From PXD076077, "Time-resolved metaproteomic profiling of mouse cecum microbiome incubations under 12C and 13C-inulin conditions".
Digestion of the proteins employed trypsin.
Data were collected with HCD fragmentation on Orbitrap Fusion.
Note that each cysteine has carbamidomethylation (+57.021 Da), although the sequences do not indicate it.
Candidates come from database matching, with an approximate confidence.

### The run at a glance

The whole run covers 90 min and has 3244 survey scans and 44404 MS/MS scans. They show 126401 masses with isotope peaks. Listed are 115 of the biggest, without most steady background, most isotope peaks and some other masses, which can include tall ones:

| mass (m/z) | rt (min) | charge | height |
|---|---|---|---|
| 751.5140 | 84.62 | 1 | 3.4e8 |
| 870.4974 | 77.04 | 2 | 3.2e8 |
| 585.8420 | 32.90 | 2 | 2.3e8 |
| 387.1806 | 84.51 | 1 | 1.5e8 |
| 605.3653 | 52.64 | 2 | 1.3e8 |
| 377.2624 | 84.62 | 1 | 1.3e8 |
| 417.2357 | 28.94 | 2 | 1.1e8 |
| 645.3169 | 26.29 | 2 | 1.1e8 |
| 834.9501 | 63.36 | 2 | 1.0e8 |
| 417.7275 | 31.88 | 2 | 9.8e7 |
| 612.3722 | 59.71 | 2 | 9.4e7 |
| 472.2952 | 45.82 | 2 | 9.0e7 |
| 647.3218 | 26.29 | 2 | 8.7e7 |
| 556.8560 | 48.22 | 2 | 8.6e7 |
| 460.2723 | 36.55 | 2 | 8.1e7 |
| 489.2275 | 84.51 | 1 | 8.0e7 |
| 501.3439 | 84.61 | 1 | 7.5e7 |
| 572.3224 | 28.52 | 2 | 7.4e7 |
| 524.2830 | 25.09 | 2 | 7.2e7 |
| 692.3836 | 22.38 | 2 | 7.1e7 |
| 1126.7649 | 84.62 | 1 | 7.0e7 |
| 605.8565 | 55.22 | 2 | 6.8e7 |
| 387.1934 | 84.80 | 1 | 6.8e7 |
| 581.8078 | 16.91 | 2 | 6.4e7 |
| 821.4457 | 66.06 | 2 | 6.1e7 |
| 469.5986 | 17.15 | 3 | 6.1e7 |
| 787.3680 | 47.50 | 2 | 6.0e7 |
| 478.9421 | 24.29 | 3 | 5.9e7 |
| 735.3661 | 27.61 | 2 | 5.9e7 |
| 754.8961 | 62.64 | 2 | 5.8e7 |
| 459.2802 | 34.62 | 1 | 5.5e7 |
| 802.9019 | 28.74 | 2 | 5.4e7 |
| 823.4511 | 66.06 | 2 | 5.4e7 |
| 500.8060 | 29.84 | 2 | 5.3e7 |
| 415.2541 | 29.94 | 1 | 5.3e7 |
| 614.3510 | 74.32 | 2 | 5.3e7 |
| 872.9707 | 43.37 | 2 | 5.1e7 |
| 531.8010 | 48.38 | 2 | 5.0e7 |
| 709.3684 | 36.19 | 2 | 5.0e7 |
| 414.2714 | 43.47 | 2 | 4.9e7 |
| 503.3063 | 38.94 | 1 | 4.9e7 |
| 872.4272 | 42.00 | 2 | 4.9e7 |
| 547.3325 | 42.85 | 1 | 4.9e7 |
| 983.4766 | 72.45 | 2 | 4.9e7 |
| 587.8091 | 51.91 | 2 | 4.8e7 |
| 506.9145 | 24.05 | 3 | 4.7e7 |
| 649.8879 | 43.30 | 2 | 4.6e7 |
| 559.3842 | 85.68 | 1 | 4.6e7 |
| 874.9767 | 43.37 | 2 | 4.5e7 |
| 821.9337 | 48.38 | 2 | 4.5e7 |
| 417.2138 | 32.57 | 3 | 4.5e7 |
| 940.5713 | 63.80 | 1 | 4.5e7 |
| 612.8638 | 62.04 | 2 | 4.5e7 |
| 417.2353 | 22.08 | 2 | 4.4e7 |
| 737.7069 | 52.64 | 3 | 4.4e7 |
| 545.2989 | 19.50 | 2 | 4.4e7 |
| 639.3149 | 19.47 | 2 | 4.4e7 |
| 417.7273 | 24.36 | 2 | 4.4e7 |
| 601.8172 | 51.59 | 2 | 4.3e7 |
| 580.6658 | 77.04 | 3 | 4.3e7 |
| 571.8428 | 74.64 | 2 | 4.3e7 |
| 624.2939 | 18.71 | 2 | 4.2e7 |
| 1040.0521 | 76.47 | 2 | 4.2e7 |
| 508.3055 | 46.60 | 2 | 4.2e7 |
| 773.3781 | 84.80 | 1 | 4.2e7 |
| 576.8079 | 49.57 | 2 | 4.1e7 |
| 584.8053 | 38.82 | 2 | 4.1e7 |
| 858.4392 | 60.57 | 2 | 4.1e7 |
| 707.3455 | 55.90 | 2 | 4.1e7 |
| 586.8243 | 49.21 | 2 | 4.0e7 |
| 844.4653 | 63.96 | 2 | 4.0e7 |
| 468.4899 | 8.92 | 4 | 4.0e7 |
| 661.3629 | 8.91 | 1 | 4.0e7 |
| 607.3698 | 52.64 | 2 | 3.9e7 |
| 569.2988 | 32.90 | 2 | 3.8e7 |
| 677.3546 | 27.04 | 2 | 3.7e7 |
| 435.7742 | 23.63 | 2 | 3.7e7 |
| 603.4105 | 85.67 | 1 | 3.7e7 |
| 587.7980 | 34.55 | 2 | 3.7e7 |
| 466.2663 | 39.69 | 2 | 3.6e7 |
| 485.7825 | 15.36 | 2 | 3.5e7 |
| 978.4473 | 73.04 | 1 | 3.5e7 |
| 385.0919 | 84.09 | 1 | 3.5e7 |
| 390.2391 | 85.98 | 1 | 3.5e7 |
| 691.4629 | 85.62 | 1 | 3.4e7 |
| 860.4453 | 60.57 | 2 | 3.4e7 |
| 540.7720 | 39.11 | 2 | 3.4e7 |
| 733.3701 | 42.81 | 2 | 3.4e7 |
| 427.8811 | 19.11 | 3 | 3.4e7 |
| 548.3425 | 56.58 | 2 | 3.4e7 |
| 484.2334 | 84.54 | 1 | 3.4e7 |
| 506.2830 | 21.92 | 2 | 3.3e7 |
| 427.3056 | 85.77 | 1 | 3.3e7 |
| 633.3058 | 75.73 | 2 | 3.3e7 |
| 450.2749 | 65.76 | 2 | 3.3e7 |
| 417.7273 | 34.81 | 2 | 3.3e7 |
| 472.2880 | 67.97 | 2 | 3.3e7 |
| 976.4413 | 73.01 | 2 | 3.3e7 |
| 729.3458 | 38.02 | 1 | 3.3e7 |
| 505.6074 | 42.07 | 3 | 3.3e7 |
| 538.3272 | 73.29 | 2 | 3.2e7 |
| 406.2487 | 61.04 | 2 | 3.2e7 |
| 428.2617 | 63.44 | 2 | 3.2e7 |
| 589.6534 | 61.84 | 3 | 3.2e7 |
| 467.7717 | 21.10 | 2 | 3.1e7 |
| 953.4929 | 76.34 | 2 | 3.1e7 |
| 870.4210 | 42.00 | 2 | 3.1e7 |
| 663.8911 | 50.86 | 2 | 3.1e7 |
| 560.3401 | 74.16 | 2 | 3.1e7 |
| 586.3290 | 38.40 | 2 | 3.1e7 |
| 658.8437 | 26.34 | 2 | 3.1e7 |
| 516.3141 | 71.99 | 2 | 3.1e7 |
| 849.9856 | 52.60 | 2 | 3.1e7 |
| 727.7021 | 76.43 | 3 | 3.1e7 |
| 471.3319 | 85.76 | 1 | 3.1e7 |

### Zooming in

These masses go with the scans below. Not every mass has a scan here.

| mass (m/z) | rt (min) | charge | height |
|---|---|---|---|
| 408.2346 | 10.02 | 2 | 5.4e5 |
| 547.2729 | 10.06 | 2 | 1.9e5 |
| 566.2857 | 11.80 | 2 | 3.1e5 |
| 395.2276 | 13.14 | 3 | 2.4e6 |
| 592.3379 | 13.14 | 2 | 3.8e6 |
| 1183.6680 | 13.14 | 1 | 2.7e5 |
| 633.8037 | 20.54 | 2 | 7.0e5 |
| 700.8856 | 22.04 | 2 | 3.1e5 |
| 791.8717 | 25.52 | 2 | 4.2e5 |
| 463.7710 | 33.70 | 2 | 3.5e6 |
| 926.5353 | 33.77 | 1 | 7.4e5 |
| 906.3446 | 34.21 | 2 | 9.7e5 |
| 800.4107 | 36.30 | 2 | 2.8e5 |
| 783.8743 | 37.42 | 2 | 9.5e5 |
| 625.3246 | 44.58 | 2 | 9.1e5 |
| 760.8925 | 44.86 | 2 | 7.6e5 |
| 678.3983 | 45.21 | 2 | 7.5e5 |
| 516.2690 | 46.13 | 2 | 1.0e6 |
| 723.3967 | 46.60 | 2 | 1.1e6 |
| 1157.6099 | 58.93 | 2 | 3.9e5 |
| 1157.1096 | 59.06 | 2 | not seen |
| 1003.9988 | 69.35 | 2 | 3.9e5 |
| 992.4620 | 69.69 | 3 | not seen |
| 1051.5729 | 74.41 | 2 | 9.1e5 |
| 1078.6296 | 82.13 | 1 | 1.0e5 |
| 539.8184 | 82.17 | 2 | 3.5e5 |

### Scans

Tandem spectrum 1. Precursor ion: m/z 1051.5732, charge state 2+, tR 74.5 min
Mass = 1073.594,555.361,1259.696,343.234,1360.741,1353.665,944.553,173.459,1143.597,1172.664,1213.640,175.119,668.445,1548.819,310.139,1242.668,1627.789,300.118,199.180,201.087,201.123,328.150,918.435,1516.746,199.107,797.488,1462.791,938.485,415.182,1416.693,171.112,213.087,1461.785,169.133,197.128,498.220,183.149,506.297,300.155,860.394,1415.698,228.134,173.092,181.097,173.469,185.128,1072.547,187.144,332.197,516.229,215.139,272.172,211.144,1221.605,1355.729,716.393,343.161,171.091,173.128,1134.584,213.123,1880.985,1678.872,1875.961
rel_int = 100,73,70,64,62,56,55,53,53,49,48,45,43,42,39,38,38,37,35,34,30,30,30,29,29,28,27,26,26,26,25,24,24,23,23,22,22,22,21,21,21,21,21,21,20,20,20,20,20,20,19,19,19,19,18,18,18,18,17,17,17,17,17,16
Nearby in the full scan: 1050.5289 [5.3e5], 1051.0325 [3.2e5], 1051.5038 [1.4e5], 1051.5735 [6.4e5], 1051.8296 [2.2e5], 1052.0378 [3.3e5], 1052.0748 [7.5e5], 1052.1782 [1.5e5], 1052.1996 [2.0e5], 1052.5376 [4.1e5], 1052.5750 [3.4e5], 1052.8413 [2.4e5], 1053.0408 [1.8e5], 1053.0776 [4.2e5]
Proposed peptide: LIPTESTTSVEFELPVLAR
Confidence: 0.99
Other contenders: none in contention
Matched peaks: 175.119 [y1 +R], 555.361 [y5], 668.445 [y6 +L], 797.488 [y7 +E], 944.553 [y8 +F], 1073.594 [y9 +E], 1172.664 [y10 +V], 1259.696 [y11 +S], 1360.741 [y12 +T], 1461.785 [y13 +T], 1548.819 [y14 +S], 1875.961 [y17 +PTE], 938.485 [y17 2+], 1242.668 [y11-NH3], 1416.693 [b13-H2O], 199.180 [a2], 310.139 [int. PTE-H2O], 328.150 [int. PTE], 415.182 [int. PTES], 516.229 [int. PTEST], 1462.791 [y13 M+1]

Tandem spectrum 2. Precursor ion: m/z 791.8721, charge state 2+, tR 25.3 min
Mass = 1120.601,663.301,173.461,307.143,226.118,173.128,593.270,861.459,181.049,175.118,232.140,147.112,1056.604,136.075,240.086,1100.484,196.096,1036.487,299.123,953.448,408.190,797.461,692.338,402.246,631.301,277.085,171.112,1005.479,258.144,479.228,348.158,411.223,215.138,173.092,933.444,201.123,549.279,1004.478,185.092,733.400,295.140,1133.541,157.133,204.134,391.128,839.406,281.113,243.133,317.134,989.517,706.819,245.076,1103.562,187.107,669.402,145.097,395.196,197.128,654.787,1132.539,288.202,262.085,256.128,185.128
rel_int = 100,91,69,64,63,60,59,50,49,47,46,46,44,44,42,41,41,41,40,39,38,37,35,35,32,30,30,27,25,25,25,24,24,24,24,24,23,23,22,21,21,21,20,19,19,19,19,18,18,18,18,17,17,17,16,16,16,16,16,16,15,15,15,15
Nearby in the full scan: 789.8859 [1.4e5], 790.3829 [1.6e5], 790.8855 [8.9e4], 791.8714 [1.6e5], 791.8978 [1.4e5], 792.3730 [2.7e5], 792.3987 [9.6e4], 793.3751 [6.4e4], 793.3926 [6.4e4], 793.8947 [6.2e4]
Proposed peptide: IGSPQM[Oxidation]NFVNATCK
Confidence: 0.99
Other contenders: none in contention
Matched peaks: 147.112 [y1 +K], 307.143 [y2 +C], 408.190 [y3 +T], 479.228 [y4 +A], 593.270 [y5 +N], 692.338 [y6 +V], 839.406 [y7 +F], 953.448 [y8 +N], 1100.484 [y9 +M[Oxidation]], 663.301 [y11 2+ +PQ], 706.819 [y12 2+ +S], 171.112 [b2 +IG], 258.144 [b3 +S], 1036.487 [y9-CH4SO], 631.301 [y11-CH4SO 2+], 654.787 [y11-NH3 2+]

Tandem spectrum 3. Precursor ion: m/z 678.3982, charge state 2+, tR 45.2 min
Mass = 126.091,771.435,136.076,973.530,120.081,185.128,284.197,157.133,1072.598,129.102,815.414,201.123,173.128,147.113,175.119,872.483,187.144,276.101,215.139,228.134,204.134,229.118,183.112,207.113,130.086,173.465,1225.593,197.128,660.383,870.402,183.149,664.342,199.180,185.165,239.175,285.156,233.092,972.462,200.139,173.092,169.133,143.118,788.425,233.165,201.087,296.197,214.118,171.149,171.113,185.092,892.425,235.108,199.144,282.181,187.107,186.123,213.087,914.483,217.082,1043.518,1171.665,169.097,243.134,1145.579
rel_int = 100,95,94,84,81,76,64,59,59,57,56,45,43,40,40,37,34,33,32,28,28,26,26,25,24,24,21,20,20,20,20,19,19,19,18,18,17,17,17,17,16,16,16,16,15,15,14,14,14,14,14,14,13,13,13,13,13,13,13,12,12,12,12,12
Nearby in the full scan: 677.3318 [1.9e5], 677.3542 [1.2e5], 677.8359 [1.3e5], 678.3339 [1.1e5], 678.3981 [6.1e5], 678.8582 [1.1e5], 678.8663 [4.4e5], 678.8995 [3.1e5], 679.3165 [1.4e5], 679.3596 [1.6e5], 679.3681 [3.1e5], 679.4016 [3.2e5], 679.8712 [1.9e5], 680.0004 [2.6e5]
Proposed peptide: ALVVTTPEVSAIR
Confidence: 0.75
Other contenders: AIVVTTPEVSAIR, probability 0.20
The sequence fits with Ile and with Leu.
Matched peaks for the leading candidate: 175.119 [y1 +R], 771.435 [y7], 872.483 [y8 +T], 973.530 [y9 +T], 1072.598 [y10 +V], 1171.665 [y11 +V], 185.128 [b2 +AL], 284.197 [b3 +V], 157.133 [a2]

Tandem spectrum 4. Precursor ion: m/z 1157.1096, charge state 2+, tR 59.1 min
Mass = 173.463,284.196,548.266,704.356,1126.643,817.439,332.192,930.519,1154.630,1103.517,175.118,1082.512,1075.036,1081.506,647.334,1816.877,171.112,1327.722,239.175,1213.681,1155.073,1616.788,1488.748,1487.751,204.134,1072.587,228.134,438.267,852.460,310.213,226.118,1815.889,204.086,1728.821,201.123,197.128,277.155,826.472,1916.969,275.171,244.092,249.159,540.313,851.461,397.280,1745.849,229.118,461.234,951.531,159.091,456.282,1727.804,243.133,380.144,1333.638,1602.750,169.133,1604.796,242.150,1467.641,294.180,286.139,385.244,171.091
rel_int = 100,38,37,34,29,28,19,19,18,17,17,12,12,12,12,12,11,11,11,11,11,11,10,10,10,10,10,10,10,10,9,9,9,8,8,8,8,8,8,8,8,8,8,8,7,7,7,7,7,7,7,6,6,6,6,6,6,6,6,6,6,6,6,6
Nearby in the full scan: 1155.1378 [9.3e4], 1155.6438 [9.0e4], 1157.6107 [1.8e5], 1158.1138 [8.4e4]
Proposed peptide: AVLLTAQECNSPVILGVSEGAGK
Confidence: 0.99
Other contenders: none in contention
Matched peaks: 204.134 [y2 +GK], 275.171 [y3 +A], 332.192 [y4 +G], 461.234 [y5 +E], 548.266 [y6 +S], 647.334 [y7 +V], 704.356 [y8 +G], 817.439 [y9 +L], 930.519 [y10 +I], 1126.643 [y12 +PV], 1213.681 [y13 +S], 1327.722 [y14 +N], 1487.751 [y15 +C], 1616.788 [y16 +E], 1815.889 [y18 +AQ], 171.112 [b2 +AV], 284.196 [b3 +L], 397.280 [b4 +L], 826.472 [b8], 169.133 [int. PV-CO], 197.128 [int. PV], 310.213 [int. PVI], 1488.748 [y15 M+1], 1816.877 [y18 M+1]

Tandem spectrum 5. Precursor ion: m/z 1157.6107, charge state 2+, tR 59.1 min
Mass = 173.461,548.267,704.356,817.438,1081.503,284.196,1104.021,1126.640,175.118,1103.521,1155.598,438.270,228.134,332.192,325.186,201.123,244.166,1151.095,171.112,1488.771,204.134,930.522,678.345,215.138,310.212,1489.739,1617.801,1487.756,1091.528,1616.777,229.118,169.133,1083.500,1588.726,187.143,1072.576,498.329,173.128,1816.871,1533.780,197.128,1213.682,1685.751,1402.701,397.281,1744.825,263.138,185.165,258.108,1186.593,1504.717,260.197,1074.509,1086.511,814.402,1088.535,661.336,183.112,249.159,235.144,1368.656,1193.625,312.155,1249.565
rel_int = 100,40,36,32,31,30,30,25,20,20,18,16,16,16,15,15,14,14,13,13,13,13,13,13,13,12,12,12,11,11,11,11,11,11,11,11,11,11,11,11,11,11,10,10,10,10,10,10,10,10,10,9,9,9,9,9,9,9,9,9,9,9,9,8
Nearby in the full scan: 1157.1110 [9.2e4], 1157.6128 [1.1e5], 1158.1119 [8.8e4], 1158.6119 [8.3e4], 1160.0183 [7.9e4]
Proposed peptide: AVLLTAQECNSPVILGVSEGAGK selected as M+1
Confidence: 0.99
Other contenders: none in contention
Matched peaks: 204.134 [y2 +GK], 332.192 [y4 +GA], 548.267 [y6 +SE], 704.356 [y8 +GV], 817.438 [y9 +L], 930.522 [y10 +I], 1126.640 [y12 +PV], 1213.682 [y13 +S], 1487.756 [y15 +CN], 1616.777 [y16 +E], 1744.825 [y17 +Q], 171.112 [b2 +AV], 284.196 [b3 +L], 397.281 [b4 +L], 498.329 [b5 +T], 1083.500 [b10-NH3], 258.108 [int. EGA], 310.212 [int. PVI], 1488.771 [y15 M+1]

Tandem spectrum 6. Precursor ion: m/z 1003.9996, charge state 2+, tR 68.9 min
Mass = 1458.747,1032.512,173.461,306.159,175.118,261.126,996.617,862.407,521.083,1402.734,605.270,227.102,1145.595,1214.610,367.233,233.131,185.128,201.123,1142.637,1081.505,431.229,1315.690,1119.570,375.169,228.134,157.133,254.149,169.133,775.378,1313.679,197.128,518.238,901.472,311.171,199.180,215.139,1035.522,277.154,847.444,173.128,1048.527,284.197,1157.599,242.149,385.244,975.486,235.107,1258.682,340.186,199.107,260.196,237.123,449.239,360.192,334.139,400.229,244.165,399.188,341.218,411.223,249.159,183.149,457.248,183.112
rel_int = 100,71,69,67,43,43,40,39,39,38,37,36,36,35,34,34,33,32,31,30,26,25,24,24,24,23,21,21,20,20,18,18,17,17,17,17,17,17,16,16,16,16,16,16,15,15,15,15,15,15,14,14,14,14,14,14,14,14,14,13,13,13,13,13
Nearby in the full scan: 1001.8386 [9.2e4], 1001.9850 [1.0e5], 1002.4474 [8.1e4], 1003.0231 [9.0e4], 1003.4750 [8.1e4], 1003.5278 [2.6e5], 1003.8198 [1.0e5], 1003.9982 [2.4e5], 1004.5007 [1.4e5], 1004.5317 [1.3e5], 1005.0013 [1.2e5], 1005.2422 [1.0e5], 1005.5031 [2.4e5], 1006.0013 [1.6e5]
Proposed peptide: M[Oxidation]LNTESGLLGLSGISPDMR
Confidence: 0.99
Other contenders: none in contention
Matched peaks: 175.118 [y1 +R], 306.159 [y2 +M], 518.238 [y4 +PD], 775.378 [y7 +GIS], 1258.682 [y12], 1315.690 [y13 +G], 261.126 [b2 +M[Oxidation]L], 375.169 [b3 +N], 605.270 [b5 +TE], 862.407 [b8 +SGL], 975.486 [b9 +L], 1032.512 [b10 +G], 1145.595 [b11 +L], 1402.734 [b14 +SGI], 197.128 [b2-CH4SO], 311.171 [b3-CH4SO], 1214.610 [b12-H2O], 233.131 [a2], 284.197 [int. GLL], 341.218 [int. GLLG]

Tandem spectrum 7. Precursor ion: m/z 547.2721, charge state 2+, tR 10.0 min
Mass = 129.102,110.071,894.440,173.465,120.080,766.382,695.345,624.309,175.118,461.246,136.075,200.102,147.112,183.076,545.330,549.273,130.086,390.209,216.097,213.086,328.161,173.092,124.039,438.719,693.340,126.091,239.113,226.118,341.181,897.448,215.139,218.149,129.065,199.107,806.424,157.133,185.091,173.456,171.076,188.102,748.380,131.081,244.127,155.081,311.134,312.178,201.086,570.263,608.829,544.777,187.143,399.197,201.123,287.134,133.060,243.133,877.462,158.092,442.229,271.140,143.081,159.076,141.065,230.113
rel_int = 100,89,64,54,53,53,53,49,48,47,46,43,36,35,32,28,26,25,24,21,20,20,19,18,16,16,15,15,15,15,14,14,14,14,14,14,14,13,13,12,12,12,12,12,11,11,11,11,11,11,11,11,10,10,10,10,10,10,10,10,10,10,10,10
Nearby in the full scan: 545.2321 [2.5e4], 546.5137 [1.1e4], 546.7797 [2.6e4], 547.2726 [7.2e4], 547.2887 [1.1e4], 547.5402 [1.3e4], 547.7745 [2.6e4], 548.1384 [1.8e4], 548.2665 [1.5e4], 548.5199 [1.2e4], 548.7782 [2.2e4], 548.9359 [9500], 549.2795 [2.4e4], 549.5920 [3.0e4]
Proposed peptide: AQQAAYAGTGR
Confidence: 0.99
Other contenders: none in contention
Matched peaks: 175.118 [y1 +R], 390.209 [y4 +GTG], 461.246 [y5 +A], 624.309 [y6 +Y], 695.345 [y7 +A], 766.382 [y8 +A], 894.440 [y9 +Q], 200.102 [b2 +AQ], 328.161 [b3 +Q], 399.197 [b4 +A], 158.092 [y1-NH3], 438.719 [y9-H2O 2+], 183.076 [b2-NH3], 311.134 [b3-NH3], 216.097 [int. GTG], 230.113 [int. AGT], 271.140 [int. QAA], 287.134 [int. AGTG], 136.075 [Imm-Y]

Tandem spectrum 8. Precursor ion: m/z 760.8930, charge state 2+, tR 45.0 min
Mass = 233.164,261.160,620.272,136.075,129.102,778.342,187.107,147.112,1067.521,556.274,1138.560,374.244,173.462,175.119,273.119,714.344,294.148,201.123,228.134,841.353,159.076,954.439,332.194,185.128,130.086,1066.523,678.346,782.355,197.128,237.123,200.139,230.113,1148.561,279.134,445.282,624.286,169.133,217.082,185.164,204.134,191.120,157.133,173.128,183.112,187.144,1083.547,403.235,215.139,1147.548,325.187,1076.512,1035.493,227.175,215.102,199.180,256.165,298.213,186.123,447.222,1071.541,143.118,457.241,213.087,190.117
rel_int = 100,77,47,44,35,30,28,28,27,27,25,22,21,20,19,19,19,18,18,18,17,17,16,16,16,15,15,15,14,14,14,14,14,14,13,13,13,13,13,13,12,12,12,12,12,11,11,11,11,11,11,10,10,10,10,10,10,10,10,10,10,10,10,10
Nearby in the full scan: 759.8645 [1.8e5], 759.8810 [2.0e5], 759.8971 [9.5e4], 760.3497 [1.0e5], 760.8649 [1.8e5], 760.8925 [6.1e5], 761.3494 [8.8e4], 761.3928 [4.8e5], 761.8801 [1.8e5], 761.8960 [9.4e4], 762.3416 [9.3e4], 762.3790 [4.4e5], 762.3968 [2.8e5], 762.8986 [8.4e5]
Proposed peptide: FIIAANIGTPNDM[Oxidation]K
Confidence: 0.99
Other contenders: none in contention
Matched peaks: 147.112 [y1 +K], 294.148 [y2 +M[Oxidation]], 620.272 [y5 +PND], 778.342 [y7 +GT], 1076.512 [y10 +ANI], 1147.548 [y11 +A], 261.160 [b2 +FI], 374.244 [b3 +I], 445.282 [b4 +A], 129.102 [y1-H2O], 130.086 [y1-NH3], 556.274 [y5-CH4SO], 714.344 [y7-CH4SO], 1083.547 [y11-CH4SO], 678.346 [y13-H2O 2+], 233.164 [a2], 256.165 [int. IAA], 298.213 [int. IIA], 1148.561 [y11 M+1]

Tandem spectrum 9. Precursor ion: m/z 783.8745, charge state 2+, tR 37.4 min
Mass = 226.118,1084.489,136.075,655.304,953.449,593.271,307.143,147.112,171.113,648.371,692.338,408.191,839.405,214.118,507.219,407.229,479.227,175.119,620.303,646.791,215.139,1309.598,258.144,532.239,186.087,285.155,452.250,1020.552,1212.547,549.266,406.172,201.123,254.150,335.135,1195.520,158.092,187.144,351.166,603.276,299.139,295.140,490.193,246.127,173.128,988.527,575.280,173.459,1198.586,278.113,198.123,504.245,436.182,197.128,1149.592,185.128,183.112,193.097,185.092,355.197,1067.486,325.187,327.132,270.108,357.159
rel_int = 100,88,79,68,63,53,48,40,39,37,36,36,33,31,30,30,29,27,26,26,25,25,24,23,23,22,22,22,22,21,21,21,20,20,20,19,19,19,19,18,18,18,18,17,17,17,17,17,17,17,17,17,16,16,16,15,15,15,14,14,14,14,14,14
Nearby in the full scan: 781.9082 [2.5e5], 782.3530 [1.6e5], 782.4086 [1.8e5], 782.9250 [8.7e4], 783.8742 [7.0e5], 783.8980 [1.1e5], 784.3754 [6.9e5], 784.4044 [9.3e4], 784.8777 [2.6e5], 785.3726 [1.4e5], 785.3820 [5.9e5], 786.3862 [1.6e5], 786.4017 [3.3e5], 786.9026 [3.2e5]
Relative to scan 2, this peptide measures about 16.00 Da lighter. The peaks in common include scan 2's y1, y2, y3, y4, y5, y6, y7 and y8. Shifted by that mass, divided by the ion's charge: that scan's y9 to 1084.489, y11 2+ to 655.304.
Proposed peptide: IGSPQMNFVNATCK
Confidence: 0.99
Other contenders: none in contention
Matched peaks: 147.112 [y1 +K], 307.143 [y2 +C], 408.191 [y3 +T], 479.227 [y4 +A], 593.271 [y5 +N], 692.338 [y6 +V], 839.405 [y7 +F], 953.449 [y8 +N], 1084.489 [y9 +M], 1212.547 [y10 +Q], 1309.598 [y11 +P], 655.304 [y11 2+], 171.113 [b2 +IG], 258.144 [b3 +S], 355.197 [b4 +P], 1195.520 [y10-NH3], 646.791 [y11-NH3 2+], 285.155 [int. VNA], 357.159 [int. PQM]

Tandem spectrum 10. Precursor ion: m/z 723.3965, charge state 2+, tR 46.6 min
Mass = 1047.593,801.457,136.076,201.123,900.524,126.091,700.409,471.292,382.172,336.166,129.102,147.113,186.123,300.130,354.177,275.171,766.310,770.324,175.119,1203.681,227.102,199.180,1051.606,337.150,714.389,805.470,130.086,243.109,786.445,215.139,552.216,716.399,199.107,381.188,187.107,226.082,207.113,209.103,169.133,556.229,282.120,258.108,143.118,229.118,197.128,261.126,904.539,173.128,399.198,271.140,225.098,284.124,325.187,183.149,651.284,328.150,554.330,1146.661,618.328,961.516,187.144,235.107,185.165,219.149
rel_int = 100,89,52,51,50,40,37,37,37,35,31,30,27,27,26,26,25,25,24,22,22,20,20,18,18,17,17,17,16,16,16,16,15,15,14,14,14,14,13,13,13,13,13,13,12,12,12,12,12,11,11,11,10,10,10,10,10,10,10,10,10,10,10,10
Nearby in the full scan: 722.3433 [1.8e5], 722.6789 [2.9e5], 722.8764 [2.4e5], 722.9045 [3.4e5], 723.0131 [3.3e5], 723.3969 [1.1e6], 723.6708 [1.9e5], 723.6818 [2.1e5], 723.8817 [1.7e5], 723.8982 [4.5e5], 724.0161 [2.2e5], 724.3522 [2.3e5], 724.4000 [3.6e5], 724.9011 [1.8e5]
Proposed peptide: QNGVFVTGGAINLR
Confidence: 0.99
Other contenders: none in contention
Matched peaks: 175.119 [y1 +R], 700.409 [y7], 801.457 [y8 +T], 900.524 [y9 +V], 1047.593 [y10 +F], 1146.661 [y11 +V], 1203.681 [y12 +G], 243.109 [b2 +QN], 300.130 [b3 +G], 399.198 [b4 +V], 225.098 [b2-H2O], 226.082 [b2-NH3], 282.120 [b3-H2O], 381.188 [b4-H2O], 382.172 [b4-NH3], 714.389 [precursor-H2O 2+], 271.140 [int. NGV]

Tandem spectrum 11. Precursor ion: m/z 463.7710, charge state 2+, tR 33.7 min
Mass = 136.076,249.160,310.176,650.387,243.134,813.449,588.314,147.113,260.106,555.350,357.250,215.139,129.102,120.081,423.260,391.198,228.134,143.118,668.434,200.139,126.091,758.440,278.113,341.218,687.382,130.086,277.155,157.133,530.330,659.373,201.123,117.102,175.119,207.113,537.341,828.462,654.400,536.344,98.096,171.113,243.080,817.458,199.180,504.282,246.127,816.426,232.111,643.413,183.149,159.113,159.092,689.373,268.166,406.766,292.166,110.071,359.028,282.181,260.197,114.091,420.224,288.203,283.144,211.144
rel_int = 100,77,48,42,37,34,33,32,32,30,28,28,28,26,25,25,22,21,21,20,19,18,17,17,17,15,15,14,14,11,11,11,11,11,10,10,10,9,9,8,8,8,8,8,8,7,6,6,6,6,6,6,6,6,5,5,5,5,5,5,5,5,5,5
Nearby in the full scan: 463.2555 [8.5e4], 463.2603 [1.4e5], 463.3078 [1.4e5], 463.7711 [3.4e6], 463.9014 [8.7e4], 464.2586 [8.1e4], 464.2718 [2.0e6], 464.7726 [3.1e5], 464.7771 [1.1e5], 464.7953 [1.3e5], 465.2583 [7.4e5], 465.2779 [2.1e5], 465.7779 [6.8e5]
Proposed peptide: LYNIIYK
Confidence: 0.99
Other contenders: none in contention
Matched peaks: 147.113 [y1 +K], 310.176 [y2 +Y], 423.260 [y3 +I], 536.344 [y4 +I], 650.387 [y5 +N], 813.449 [y6 +Y], 277.155 [b2 +LY], 391.198 [b3 +N], 504.282 [b4 +I], 129.102 [y1-H2O], 130.086 [y1-NH3], 292.166 [y2-H2O], 249.160 [a2], 341.218 [int. NII], 136.076 [Imm-Y]

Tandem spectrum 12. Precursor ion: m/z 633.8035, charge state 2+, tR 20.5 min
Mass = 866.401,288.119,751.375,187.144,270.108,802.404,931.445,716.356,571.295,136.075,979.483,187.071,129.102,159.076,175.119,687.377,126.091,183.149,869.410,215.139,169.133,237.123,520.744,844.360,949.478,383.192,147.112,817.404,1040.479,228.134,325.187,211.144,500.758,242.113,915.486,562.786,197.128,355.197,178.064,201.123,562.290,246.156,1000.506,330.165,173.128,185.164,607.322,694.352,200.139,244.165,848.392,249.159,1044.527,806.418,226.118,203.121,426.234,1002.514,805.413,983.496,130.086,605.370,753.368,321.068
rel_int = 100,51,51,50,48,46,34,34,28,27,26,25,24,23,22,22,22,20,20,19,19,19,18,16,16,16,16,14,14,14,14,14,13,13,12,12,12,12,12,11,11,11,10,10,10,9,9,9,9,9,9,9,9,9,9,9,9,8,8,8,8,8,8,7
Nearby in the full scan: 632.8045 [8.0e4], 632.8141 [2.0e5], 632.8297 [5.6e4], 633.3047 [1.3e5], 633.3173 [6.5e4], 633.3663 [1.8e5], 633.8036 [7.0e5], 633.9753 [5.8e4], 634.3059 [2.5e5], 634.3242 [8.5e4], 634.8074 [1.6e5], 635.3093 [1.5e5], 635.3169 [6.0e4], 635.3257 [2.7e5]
Proposed peptide: DATIDGSTM[Oxidation]IAR
Confidence: 0.99
Other contenders: none in contention
Matched peaks: 175.119 [y1 +R], 246.156 [y2 +A], 607.322 [y5 +TM[Oxidation]I], 694.352 [y6 +S], 751.375 [y7 +G], 866.401 [y8 +D], 979.483 [y9 +I], 187.071 [b2 +DA], 288.119 [b3 +T], 687.377 [y7-CH4SO], 802.404 [y8-CH4SO], 848.392 [y8-H2O], 915.486 [y9-CH4SO], 270.108 [b3-H2O], 383.192 [b4-H2O], 159.076 [a2], 330.165 [int. TID]

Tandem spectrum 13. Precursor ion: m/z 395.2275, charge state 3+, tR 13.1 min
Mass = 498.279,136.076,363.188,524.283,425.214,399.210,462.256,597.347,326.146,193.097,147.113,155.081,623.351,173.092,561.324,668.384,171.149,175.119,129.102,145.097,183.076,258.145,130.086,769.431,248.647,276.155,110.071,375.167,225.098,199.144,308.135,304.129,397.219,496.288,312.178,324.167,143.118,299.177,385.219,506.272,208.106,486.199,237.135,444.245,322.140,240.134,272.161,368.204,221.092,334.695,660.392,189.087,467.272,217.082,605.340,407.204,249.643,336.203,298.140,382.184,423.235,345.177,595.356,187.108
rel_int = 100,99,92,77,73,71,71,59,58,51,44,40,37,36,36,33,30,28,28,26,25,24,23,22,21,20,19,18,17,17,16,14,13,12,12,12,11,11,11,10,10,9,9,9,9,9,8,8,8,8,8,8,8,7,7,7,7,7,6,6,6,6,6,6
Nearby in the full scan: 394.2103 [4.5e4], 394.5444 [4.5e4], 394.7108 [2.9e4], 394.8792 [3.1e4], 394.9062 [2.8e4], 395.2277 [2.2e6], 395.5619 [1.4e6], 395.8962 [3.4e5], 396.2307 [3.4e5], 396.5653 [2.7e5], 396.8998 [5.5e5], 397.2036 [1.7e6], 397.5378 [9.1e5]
Proposed peptide: TSHVVVVVSEK
Confidence: 0.99
Other contenders: none in contention
Matched peaks: 147.113 [y1 +K], 276.155 [y2 +E], 363.188 [y3 +S], 462.256 [y4 +V], 561.324 [y5 +V], 660.392 [y6 +V], 189.087 [b2 +TS], 326.146 [b3 +H], 425.214 [b4 +V], 524.283 [b5 +V], 623.351 [b6 +V], 312.178 [b6 2+], 129.102 [y1-H2O], 130.086 [y1-NH3], 258.145 [y2-H2O], 345.177 [y3-H2O], 173.092 [y3-H2O 2+], 444.245 [y4-H2O], 272.161 [y5-H2O 2+], 308.135 [b3-H2O], 407.204 [b4-H2O], 506.272 [b5-H2O], 605.340 [b6-H2O], 397.219 [a4], 496.288 [a5], 595.356 [a6], 171.149 [int. VV-CO], 187.108 [int. VS], 199.144 [int. VV], 217.082 [int. SE], 225.098 [int. SH], 237.135 [int. HV], 324.167 [int. SHV], 336.203 [int. HVV], 423.235 [int. SHVV], 110.071 [Imm-H]

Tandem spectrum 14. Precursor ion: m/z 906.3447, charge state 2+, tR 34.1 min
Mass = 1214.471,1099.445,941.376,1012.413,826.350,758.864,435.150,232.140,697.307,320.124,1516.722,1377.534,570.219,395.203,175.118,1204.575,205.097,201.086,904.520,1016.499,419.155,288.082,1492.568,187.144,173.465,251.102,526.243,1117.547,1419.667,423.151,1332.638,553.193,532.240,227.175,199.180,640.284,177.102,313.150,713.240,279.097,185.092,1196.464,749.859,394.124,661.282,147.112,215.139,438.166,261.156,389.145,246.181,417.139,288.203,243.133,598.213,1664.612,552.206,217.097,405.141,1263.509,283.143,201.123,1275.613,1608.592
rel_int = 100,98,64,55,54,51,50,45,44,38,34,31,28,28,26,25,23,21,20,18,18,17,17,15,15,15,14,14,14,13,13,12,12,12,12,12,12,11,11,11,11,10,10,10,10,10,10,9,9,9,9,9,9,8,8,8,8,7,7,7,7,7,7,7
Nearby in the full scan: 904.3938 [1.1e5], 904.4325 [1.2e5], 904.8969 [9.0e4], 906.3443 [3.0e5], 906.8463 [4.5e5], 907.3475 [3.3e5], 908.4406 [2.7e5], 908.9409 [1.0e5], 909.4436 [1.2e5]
Proposed peptide: FGDDYDSADEGNMYGR
Confidence: 0.99
Other contenders: none in contention
Matched peaks: 175.118 [y1 +R], 232.140 [y2 +G], 395.203 [y3 +Y], 526.243 [y4 +M], 640.284 [y5 +N], 697.307 [y6 +G], 826.350 [y7 +E], 941.376 [y8 +D], 1012.413 [y9 +A], 1099.445 [y10 +S], 1214.471 [y11 +D], 1377.534 [y12 +Y], 1492.568 [y13 +D], 1664.612 [y15 +GD], 205.097 [b2 +FG], 320.124 [b3 +D], 435.150 [b4 +D], 598.213 [b5 +Y], 713.240 [b6 +D], 1196.464 [y11-H2O], 417.139 [b4-H2O], 177.102 [a2], 570.219 [a5], 251.102 [int. DY-CO], 279.097 [int. DY], 288.082 [int. GDD], 394.124 [int. DDY]

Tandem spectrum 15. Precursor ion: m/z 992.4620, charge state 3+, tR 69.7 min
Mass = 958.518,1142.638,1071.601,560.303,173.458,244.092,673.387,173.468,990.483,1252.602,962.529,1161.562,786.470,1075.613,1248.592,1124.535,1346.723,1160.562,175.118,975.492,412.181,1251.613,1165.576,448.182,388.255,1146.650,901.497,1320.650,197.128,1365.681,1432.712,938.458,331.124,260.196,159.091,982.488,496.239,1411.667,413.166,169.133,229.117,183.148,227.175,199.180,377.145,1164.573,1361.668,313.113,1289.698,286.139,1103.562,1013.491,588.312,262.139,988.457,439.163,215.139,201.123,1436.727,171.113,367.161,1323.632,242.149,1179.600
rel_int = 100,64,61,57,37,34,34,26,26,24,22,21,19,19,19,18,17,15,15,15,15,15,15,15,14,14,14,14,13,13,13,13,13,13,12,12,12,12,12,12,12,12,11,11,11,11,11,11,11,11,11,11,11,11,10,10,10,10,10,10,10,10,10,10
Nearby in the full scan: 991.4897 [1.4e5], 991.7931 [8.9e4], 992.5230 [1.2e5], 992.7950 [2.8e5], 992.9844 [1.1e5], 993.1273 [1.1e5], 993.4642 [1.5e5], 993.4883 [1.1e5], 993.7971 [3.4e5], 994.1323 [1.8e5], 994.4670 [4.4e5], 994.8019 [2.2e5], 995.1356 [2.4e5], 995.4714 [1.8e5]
Proposed peptide: QDSVADKYM[Oxidation]NDNDNGFALGDIIGDQLK selected as M+3
Confidence: 0.98
Other contenders: none in contention
Matched peaks: 260.196 [y2 +LK], 388.255 [y3 +Q], 560.303 [y5 +GD], 673.387 [y6 +I], 786.470 [y7 +I], 901.497 [y8 +D], 958.518 [y9 +G], 1071.601 [y10 +L], 1142.638 [y11 +A], 1289.698 [y12 +F], 1346.723 [y13 +G], 244.092 [b2 +QD], 331.124 [b3 +S], 313.113 [b3-H2O], 412.181 [b4-H2O], 413.166 [b4-NH3], 171.113 [int. VA], 199.180 [int. II-CO], 201.123 [int. DI-CO], 227.175 [int. II], 229.117 [int. DI], 242.149 [int. QL], 286.139 [int. VAD]

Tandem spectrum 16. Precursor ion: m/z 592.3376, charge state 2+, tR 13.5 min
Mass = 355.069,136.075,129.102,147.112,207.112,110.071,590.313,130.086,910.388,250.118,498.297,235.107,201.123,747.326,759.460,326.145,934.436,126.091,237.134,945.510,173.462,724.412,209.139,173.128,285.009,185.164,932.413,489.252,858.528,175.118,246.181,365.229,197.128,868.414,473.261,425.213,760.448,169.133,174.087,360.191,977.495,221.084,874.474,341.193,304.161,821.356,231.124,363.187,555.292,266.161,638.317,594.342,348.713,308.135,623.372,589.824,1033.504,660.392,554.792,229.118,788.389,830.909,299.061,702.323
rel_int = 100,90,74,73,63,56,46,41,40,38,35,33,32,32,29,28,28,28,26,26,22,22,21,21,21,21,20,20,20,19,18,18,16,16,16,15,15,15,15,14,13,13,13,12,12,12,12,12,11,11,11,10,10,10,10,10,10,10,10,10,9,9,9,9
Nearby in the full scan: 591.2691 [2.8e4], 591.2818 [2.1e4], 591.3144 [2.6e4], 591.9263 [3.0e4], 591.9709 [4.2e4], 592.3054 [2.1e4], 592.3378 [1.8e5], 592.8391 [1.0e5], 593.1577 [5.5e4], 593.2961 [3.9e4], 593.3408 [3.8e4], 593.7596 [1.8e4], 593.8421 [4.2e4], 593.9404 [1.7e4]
Same neutral mass as scan 13, in a different charge state and at about the same time. Recurring here: scan 13's b3, b4, y1, y3 and y6.
Proposed peptide: TSHVVVVVSEK
Confidence: 0.99
Other contenders: none in contention
Matched peaks: 147.112 [y1 +K], 363.187 [y3 +SE], 660.392 [y6 +VVV], 759.460 [y7 +V], 858.528 [y8 +V], 498.297 [y9 2+ +H], 326.145 [b3 +TSH], 425.213 [b4 +V], 129.102 [y1-H2O], 130.086 [y1-NH3], 308.135 [b3-H2O], 110.071 [Imm-H]

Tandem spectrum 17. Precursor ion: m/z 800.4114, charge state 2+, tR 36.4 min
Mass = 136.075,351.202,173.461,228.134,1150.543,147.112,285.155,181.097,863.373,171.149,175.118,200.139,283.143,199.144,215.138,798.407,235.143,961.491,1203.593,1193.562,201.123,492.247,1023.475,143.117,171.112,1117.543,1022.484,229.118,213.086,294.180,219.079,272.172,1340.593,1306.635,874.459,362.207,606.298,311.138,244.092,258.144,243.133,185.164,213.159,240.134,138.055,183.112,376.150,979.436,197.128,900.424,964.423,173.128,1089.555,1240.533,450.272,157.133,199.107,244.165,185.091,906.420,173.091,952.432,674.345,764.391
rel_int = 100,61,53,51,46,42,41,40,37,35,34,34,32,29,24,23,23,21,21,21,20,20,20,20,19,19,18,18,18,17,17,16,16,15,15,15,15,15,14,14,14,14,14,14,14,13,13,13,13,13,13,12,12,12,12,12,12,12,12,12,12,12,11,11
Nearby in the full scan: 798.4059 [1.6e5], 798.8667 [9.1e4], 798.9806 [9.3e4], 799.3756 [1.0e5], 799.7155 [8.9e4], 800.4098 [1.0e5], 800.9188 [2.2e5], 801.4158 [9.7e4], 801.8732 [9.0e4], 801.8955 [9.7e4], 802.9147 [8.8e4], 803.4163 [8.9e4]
Proposed peptide: no peptide assigned

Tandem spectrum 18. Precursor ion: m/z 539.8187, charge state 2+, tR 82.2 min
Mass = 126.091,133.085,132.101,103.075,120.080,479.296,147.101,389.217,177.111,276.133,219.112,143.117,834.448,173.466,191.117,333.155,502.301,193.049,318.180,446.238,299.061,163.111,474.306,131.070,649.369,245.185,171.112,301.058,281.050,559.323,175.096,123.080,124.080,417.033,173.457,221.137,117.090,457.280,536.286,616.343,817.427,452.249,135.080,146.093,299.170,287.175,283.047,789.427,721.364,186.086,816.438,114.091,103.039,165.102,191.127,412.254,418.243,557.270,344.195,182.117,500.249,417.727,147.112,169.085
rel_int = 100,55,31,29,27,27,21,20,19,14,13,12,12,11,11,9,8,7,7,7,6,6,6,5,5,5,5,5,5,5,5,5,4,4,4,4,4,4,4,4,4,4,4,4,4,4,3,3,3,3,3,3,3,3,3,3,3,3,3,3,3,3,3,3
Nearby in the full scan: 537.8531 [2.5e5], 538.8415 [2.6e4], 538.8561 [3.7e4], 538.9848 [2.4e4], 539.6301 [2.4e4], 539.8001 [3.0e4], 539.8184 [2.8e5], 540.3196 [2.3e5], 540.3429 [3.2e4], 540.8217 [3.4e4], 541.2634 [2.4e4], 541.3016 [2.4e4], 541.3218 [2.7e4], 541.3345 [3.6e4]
Proposed peptide: FAIGLFQGLI
Confidence: 0.98
Other contenders: none in contention
Matched peaks: 132.101 [y1 +I], 245.185 [y2 +L], 219.112 [b2 +FA], 389.217 [b4 +IG], 502.301 [b5 +L], 649.369 [b6 +F], 834.448 [b8 +QG], 114.091 [y1-H2O], 412.254 [y4-H2O], 816.438 [b8-H2O], 817.427 [b8-NH3], 191.117 [a2], 474.306 [a5], 299.170 [int. QGL], 318.180 [int. GLF], 333.155 [int. FQG], 446.238 [int. GLFQ], 120.080 [Imm-F]

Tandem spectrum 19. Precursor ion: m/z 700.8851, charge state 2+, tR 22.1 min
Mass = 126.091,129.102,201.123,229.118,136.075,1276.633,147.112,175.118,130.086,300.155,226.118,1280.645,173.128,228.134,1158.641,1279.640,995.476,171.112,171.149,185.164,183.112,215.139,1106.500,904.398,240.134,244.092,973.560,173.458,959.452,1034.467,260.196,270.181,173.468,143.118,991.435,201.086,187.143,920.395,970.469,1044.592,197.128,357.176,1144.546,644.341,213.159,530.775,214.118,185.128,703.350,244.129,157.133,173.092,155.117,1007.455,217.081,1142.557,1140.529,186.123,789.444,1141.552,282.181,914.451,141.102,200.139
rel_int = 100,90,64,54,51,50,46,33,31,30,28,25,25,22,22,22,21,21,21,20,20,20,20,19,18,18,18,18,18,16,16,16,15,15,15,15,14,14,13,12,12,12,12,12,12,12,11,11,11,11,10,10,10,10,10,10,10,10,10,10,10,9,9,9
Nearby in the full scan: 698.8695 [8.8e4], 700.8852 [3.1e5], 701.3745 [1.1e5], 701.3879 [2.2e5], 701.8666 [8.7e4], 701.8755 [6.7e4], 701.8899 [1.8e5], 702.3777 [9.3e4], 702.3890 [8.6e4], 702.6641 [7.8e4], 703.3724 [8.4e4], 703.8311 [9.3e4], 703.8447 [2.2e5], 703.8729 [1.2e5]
Proposed peptide: INEALEKDEVIK
Confidence: 0.90
Other contenders: none in contention
Matched peaks: 147.112 [y1 +K], 260.196 [y2 +I], 973.560 [y8], 1044.592 [y9 +A], 644.341 [y11 2+ +NE], 228.134 [b2 +IN], 357.176 [b3 +E], 129.102 [y1-H2O], 130.086 [y1-NH3], 200.139 [a2]

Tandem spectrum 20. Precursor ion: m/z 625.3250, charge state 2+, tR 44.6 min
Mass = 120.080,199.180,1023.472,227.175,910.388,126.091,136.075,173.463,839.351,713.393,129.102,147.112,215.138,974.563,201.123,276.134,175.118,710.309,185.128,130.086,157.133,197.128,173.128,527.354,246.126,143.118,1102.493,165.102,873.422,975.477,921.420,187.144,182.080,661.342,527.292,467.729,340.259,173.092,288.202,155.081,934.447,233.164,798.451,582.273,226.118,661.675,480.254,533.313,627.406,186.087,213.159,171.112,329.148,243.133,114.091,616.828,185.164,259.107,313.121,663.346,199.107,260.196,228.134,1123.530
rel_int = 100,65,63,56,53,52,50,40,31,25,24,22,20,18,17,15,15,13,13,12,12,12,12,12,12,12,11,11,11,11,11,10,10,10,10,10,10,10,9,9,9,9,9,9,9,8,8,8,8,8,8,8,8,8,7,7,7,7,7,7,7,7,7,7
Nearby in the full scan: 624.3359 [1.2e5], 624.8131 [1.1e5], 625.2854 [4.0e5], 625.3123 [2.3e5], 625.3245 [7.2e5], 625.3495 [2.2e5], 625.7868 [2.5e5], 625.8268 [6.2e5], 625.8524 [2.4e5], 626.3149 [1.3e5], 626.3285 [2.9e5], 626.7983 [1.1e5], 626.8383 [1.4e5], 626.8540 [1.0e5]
Proposed peptide: ILLAEDDFASR
Confidence: 0.99
Other contenders: none in contention
Matched peaks: 175.118 [y1 +R], 480.254 [y4 +FAS], 710.309 [y6 +DD], 839.351 [y7 +E], 910.388 [y8 +A], 1023.472 [y9 +L], 227.175 [b2 +IL], 340.259 [b3 +L], 199.180 [a2], 120.080 [Imm-F]

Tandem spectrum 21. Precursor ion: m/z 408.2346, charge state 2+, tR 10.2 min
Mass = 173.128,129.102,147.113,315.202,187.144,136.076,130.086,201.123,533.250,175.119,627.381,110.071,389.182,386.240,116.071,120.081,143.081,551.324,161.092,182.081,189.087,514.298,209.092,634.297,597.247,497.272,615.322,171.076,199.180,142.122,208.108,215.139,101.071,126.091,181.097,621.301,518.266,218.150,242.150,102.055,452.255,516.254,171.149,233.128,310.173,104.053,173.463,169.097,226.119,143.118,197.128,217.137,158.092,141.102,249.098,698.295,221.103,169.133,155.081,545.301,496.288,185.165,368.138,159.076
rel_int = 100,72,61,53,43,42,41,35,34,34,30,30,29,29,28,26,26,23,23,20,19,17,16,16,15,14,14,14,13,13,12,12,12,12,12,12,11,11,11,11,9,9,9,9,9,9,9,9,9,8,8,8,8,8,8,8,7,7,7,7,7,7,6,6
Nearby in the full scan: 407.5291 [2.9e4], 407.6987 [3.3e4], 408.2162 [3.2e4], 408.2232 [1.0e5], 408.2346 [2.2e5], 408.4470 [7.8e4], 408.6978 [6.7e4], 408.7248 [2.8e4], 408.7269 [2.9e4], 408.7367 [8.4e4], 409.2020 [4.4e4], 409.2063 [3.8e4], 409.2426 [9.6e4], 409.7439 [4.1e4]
Proposed peptide: STLQAPAK
Confidence: 0.50
Other contenders: STIQAPAK, probability 0.50
The sequence fits with Ile and with Leu.
Matched peaks for the leading candidate: 147.113 [y1 +K], 218.150 [y2 +A], 315.202 [y3 +P], 386.240 [y4 +A], 514.298 [y5 +Q], 627.381 [y6 +L], 189.087 [b2 +ST], 129.102 [y1-H2O], 130.086 [y1-NH3], 201.123 [y2-NH3], 497.272 [y5-NH3], 171.076 [b2-H2O], 161.092 [a2], 101.071 [Imm-Q]

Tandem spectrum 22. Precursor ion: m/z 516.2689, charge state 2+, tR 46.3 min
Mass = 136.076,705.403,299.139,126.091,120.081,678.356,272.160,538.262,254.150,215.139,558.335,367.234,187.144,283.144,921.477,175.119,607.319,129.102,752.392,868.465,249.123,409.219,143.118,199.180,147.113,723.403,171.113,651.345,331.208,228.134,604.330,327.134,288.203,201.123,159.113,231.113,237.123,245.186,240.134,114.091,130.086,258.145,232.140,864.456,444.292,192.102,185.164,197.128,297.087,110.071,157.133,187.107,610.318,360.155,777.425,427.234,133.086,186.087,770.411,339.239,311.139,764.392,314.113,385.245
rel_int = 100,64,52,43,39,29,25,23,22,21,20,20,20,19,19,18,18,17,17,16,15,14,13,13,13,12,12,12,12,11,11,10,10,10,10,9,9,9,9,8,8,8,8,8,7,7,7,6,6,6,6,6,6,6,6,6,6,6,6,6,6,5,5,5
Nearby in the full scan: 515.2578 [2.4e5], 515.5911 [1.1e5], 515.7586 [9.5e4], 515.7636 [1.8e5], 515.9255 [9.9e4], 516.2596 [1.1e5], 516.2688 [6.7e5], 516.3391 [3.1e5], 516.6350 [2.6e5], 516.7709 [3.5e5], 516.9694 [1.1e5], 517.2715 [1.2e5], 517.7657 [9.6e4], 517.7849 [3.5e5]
Proposed peptide: YYFNIVGR
Confidence: 0.99
Other contenders: none in contention
Matched peaks: 175.119 [y1 +R], 232.140 [y2 +G], 331.208 [y3 +V], 444.292 [y4 +I], 558.335 [y5 +N], 705.403 [y6 +F], 868.465 [y7 +Y], 327.134 [b2 +YY], 299.139 [a2], 538.262 [int. YFNI], 120.081 [Imm-F], 136.076 [Imm-Y]

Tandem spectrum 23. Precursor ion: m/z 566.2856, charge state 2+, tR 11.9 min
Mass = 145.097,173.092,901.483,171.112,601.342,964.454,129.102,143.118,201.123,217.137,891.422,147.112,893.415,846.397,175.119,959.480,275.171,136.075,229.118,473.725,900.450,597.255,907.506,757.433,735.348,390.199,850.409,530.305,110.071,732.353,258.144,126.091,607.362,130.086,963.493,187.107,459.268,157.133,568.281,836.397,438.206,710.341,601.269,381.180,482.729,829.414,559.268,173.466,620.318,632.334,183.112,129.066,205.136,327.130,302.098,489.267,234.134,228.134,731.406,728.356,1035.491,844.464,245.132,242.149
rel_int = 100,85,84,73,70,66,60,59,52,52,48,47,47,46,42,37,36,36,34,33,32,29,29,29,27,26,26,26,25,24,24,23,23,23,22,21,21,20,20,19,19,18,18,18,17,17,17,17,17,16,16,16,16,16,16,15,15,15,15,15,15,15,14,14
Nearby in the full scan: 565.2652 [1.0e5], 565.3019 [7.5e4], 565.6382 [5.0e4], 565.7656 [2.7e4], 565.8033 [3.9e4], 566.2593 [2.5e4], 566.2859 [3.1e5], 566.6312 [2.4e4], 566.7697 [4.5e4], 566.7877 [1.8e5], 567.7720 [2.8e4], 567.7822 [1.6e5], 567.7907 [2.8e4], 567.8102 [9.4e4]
Proposed peptide: ATLNNEVDQK
Confidence: 0.80
Other contenders: TALNNEVDQK, probability 0.10
Another sequence also explains some of the peaks.
Matched peaks for the leading candidate: 147.112 [y1 +K], 275.171 [y2 +Q], 390.199 [y3 +D], 489.267 [y4 +V], 732.353 [y6 +NE], 846.397 [y7 +N], 959.480 [y8 +L], 173.092 [b2 +AT], 129.102 [y1-H2O], 130.086 [y1-NH3], 258.144 [y2-NH3], 145.097 [a2]

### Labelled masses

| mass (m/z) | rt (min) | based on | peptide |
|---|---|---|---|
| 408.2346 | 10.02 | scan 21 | STLQAPAK (I or L uncertain) |
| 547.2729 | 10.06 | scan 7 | AQQAAYAGTGR |
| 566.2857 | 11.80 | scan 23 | ATLNNEVDQK (uncertain) |
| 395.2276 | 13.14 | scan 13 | TSHVVVVVSEK |
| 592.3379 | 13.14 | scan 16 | TSHVVVVVSEK |
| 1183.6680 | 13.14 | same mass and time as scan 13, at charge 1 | TSHVVVVVSEK |
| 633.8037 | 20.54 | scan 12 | DATIDGSTM[Oxidation]IAR |
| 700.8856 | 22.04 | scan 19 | INEALEKDEVIK |
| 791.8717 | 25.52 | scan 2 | IGSPQM[Oxidation]NFVNATCK |
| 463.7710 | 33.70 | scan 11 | LYNIIYK |
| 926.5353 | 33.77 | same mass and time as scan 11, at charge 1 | LYNIIYK |
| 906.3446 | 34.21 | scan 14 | FGDDYDSADEGNMYGR |
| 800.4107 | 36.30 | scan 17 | not assigned |
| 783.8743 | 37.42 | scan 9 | IGSPQMNFVNATCK |
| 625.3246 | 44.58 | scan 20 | ILLAEDDFASR |
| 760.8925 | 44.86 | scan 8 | FIIAANIGTPNDM[Oxidation]K |
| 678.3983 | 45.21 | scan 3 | ALVVTTPEVSAIR (I or L uncertain) |
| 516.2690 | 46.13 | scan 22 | YYFNIVGR |
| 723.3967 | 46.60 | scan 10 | QNGVFVTGGAINLR |
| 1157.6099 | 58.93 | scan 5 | AVLLTAQECNSPVILGVSEGAGK selected as M+1 |
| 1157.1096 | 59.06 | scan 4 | AVLLTAQECNSPVILGVSEGAGK |
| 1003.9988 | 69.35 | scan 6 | M[Oxidation]LNTESGLLGLSGISPDMR |
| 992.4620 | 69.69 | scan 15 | QDSVADKYM[Oxidation]NDNDNGFALGDIIGDQLK selected as M+3 |
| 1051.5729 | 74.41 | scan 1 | LIPTESTTSVEFELPVLAR |
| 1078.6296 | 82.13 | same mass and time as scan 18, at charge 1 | FAIGLFQGLI |
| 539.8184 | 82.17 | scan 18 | FAIGLFQGLI |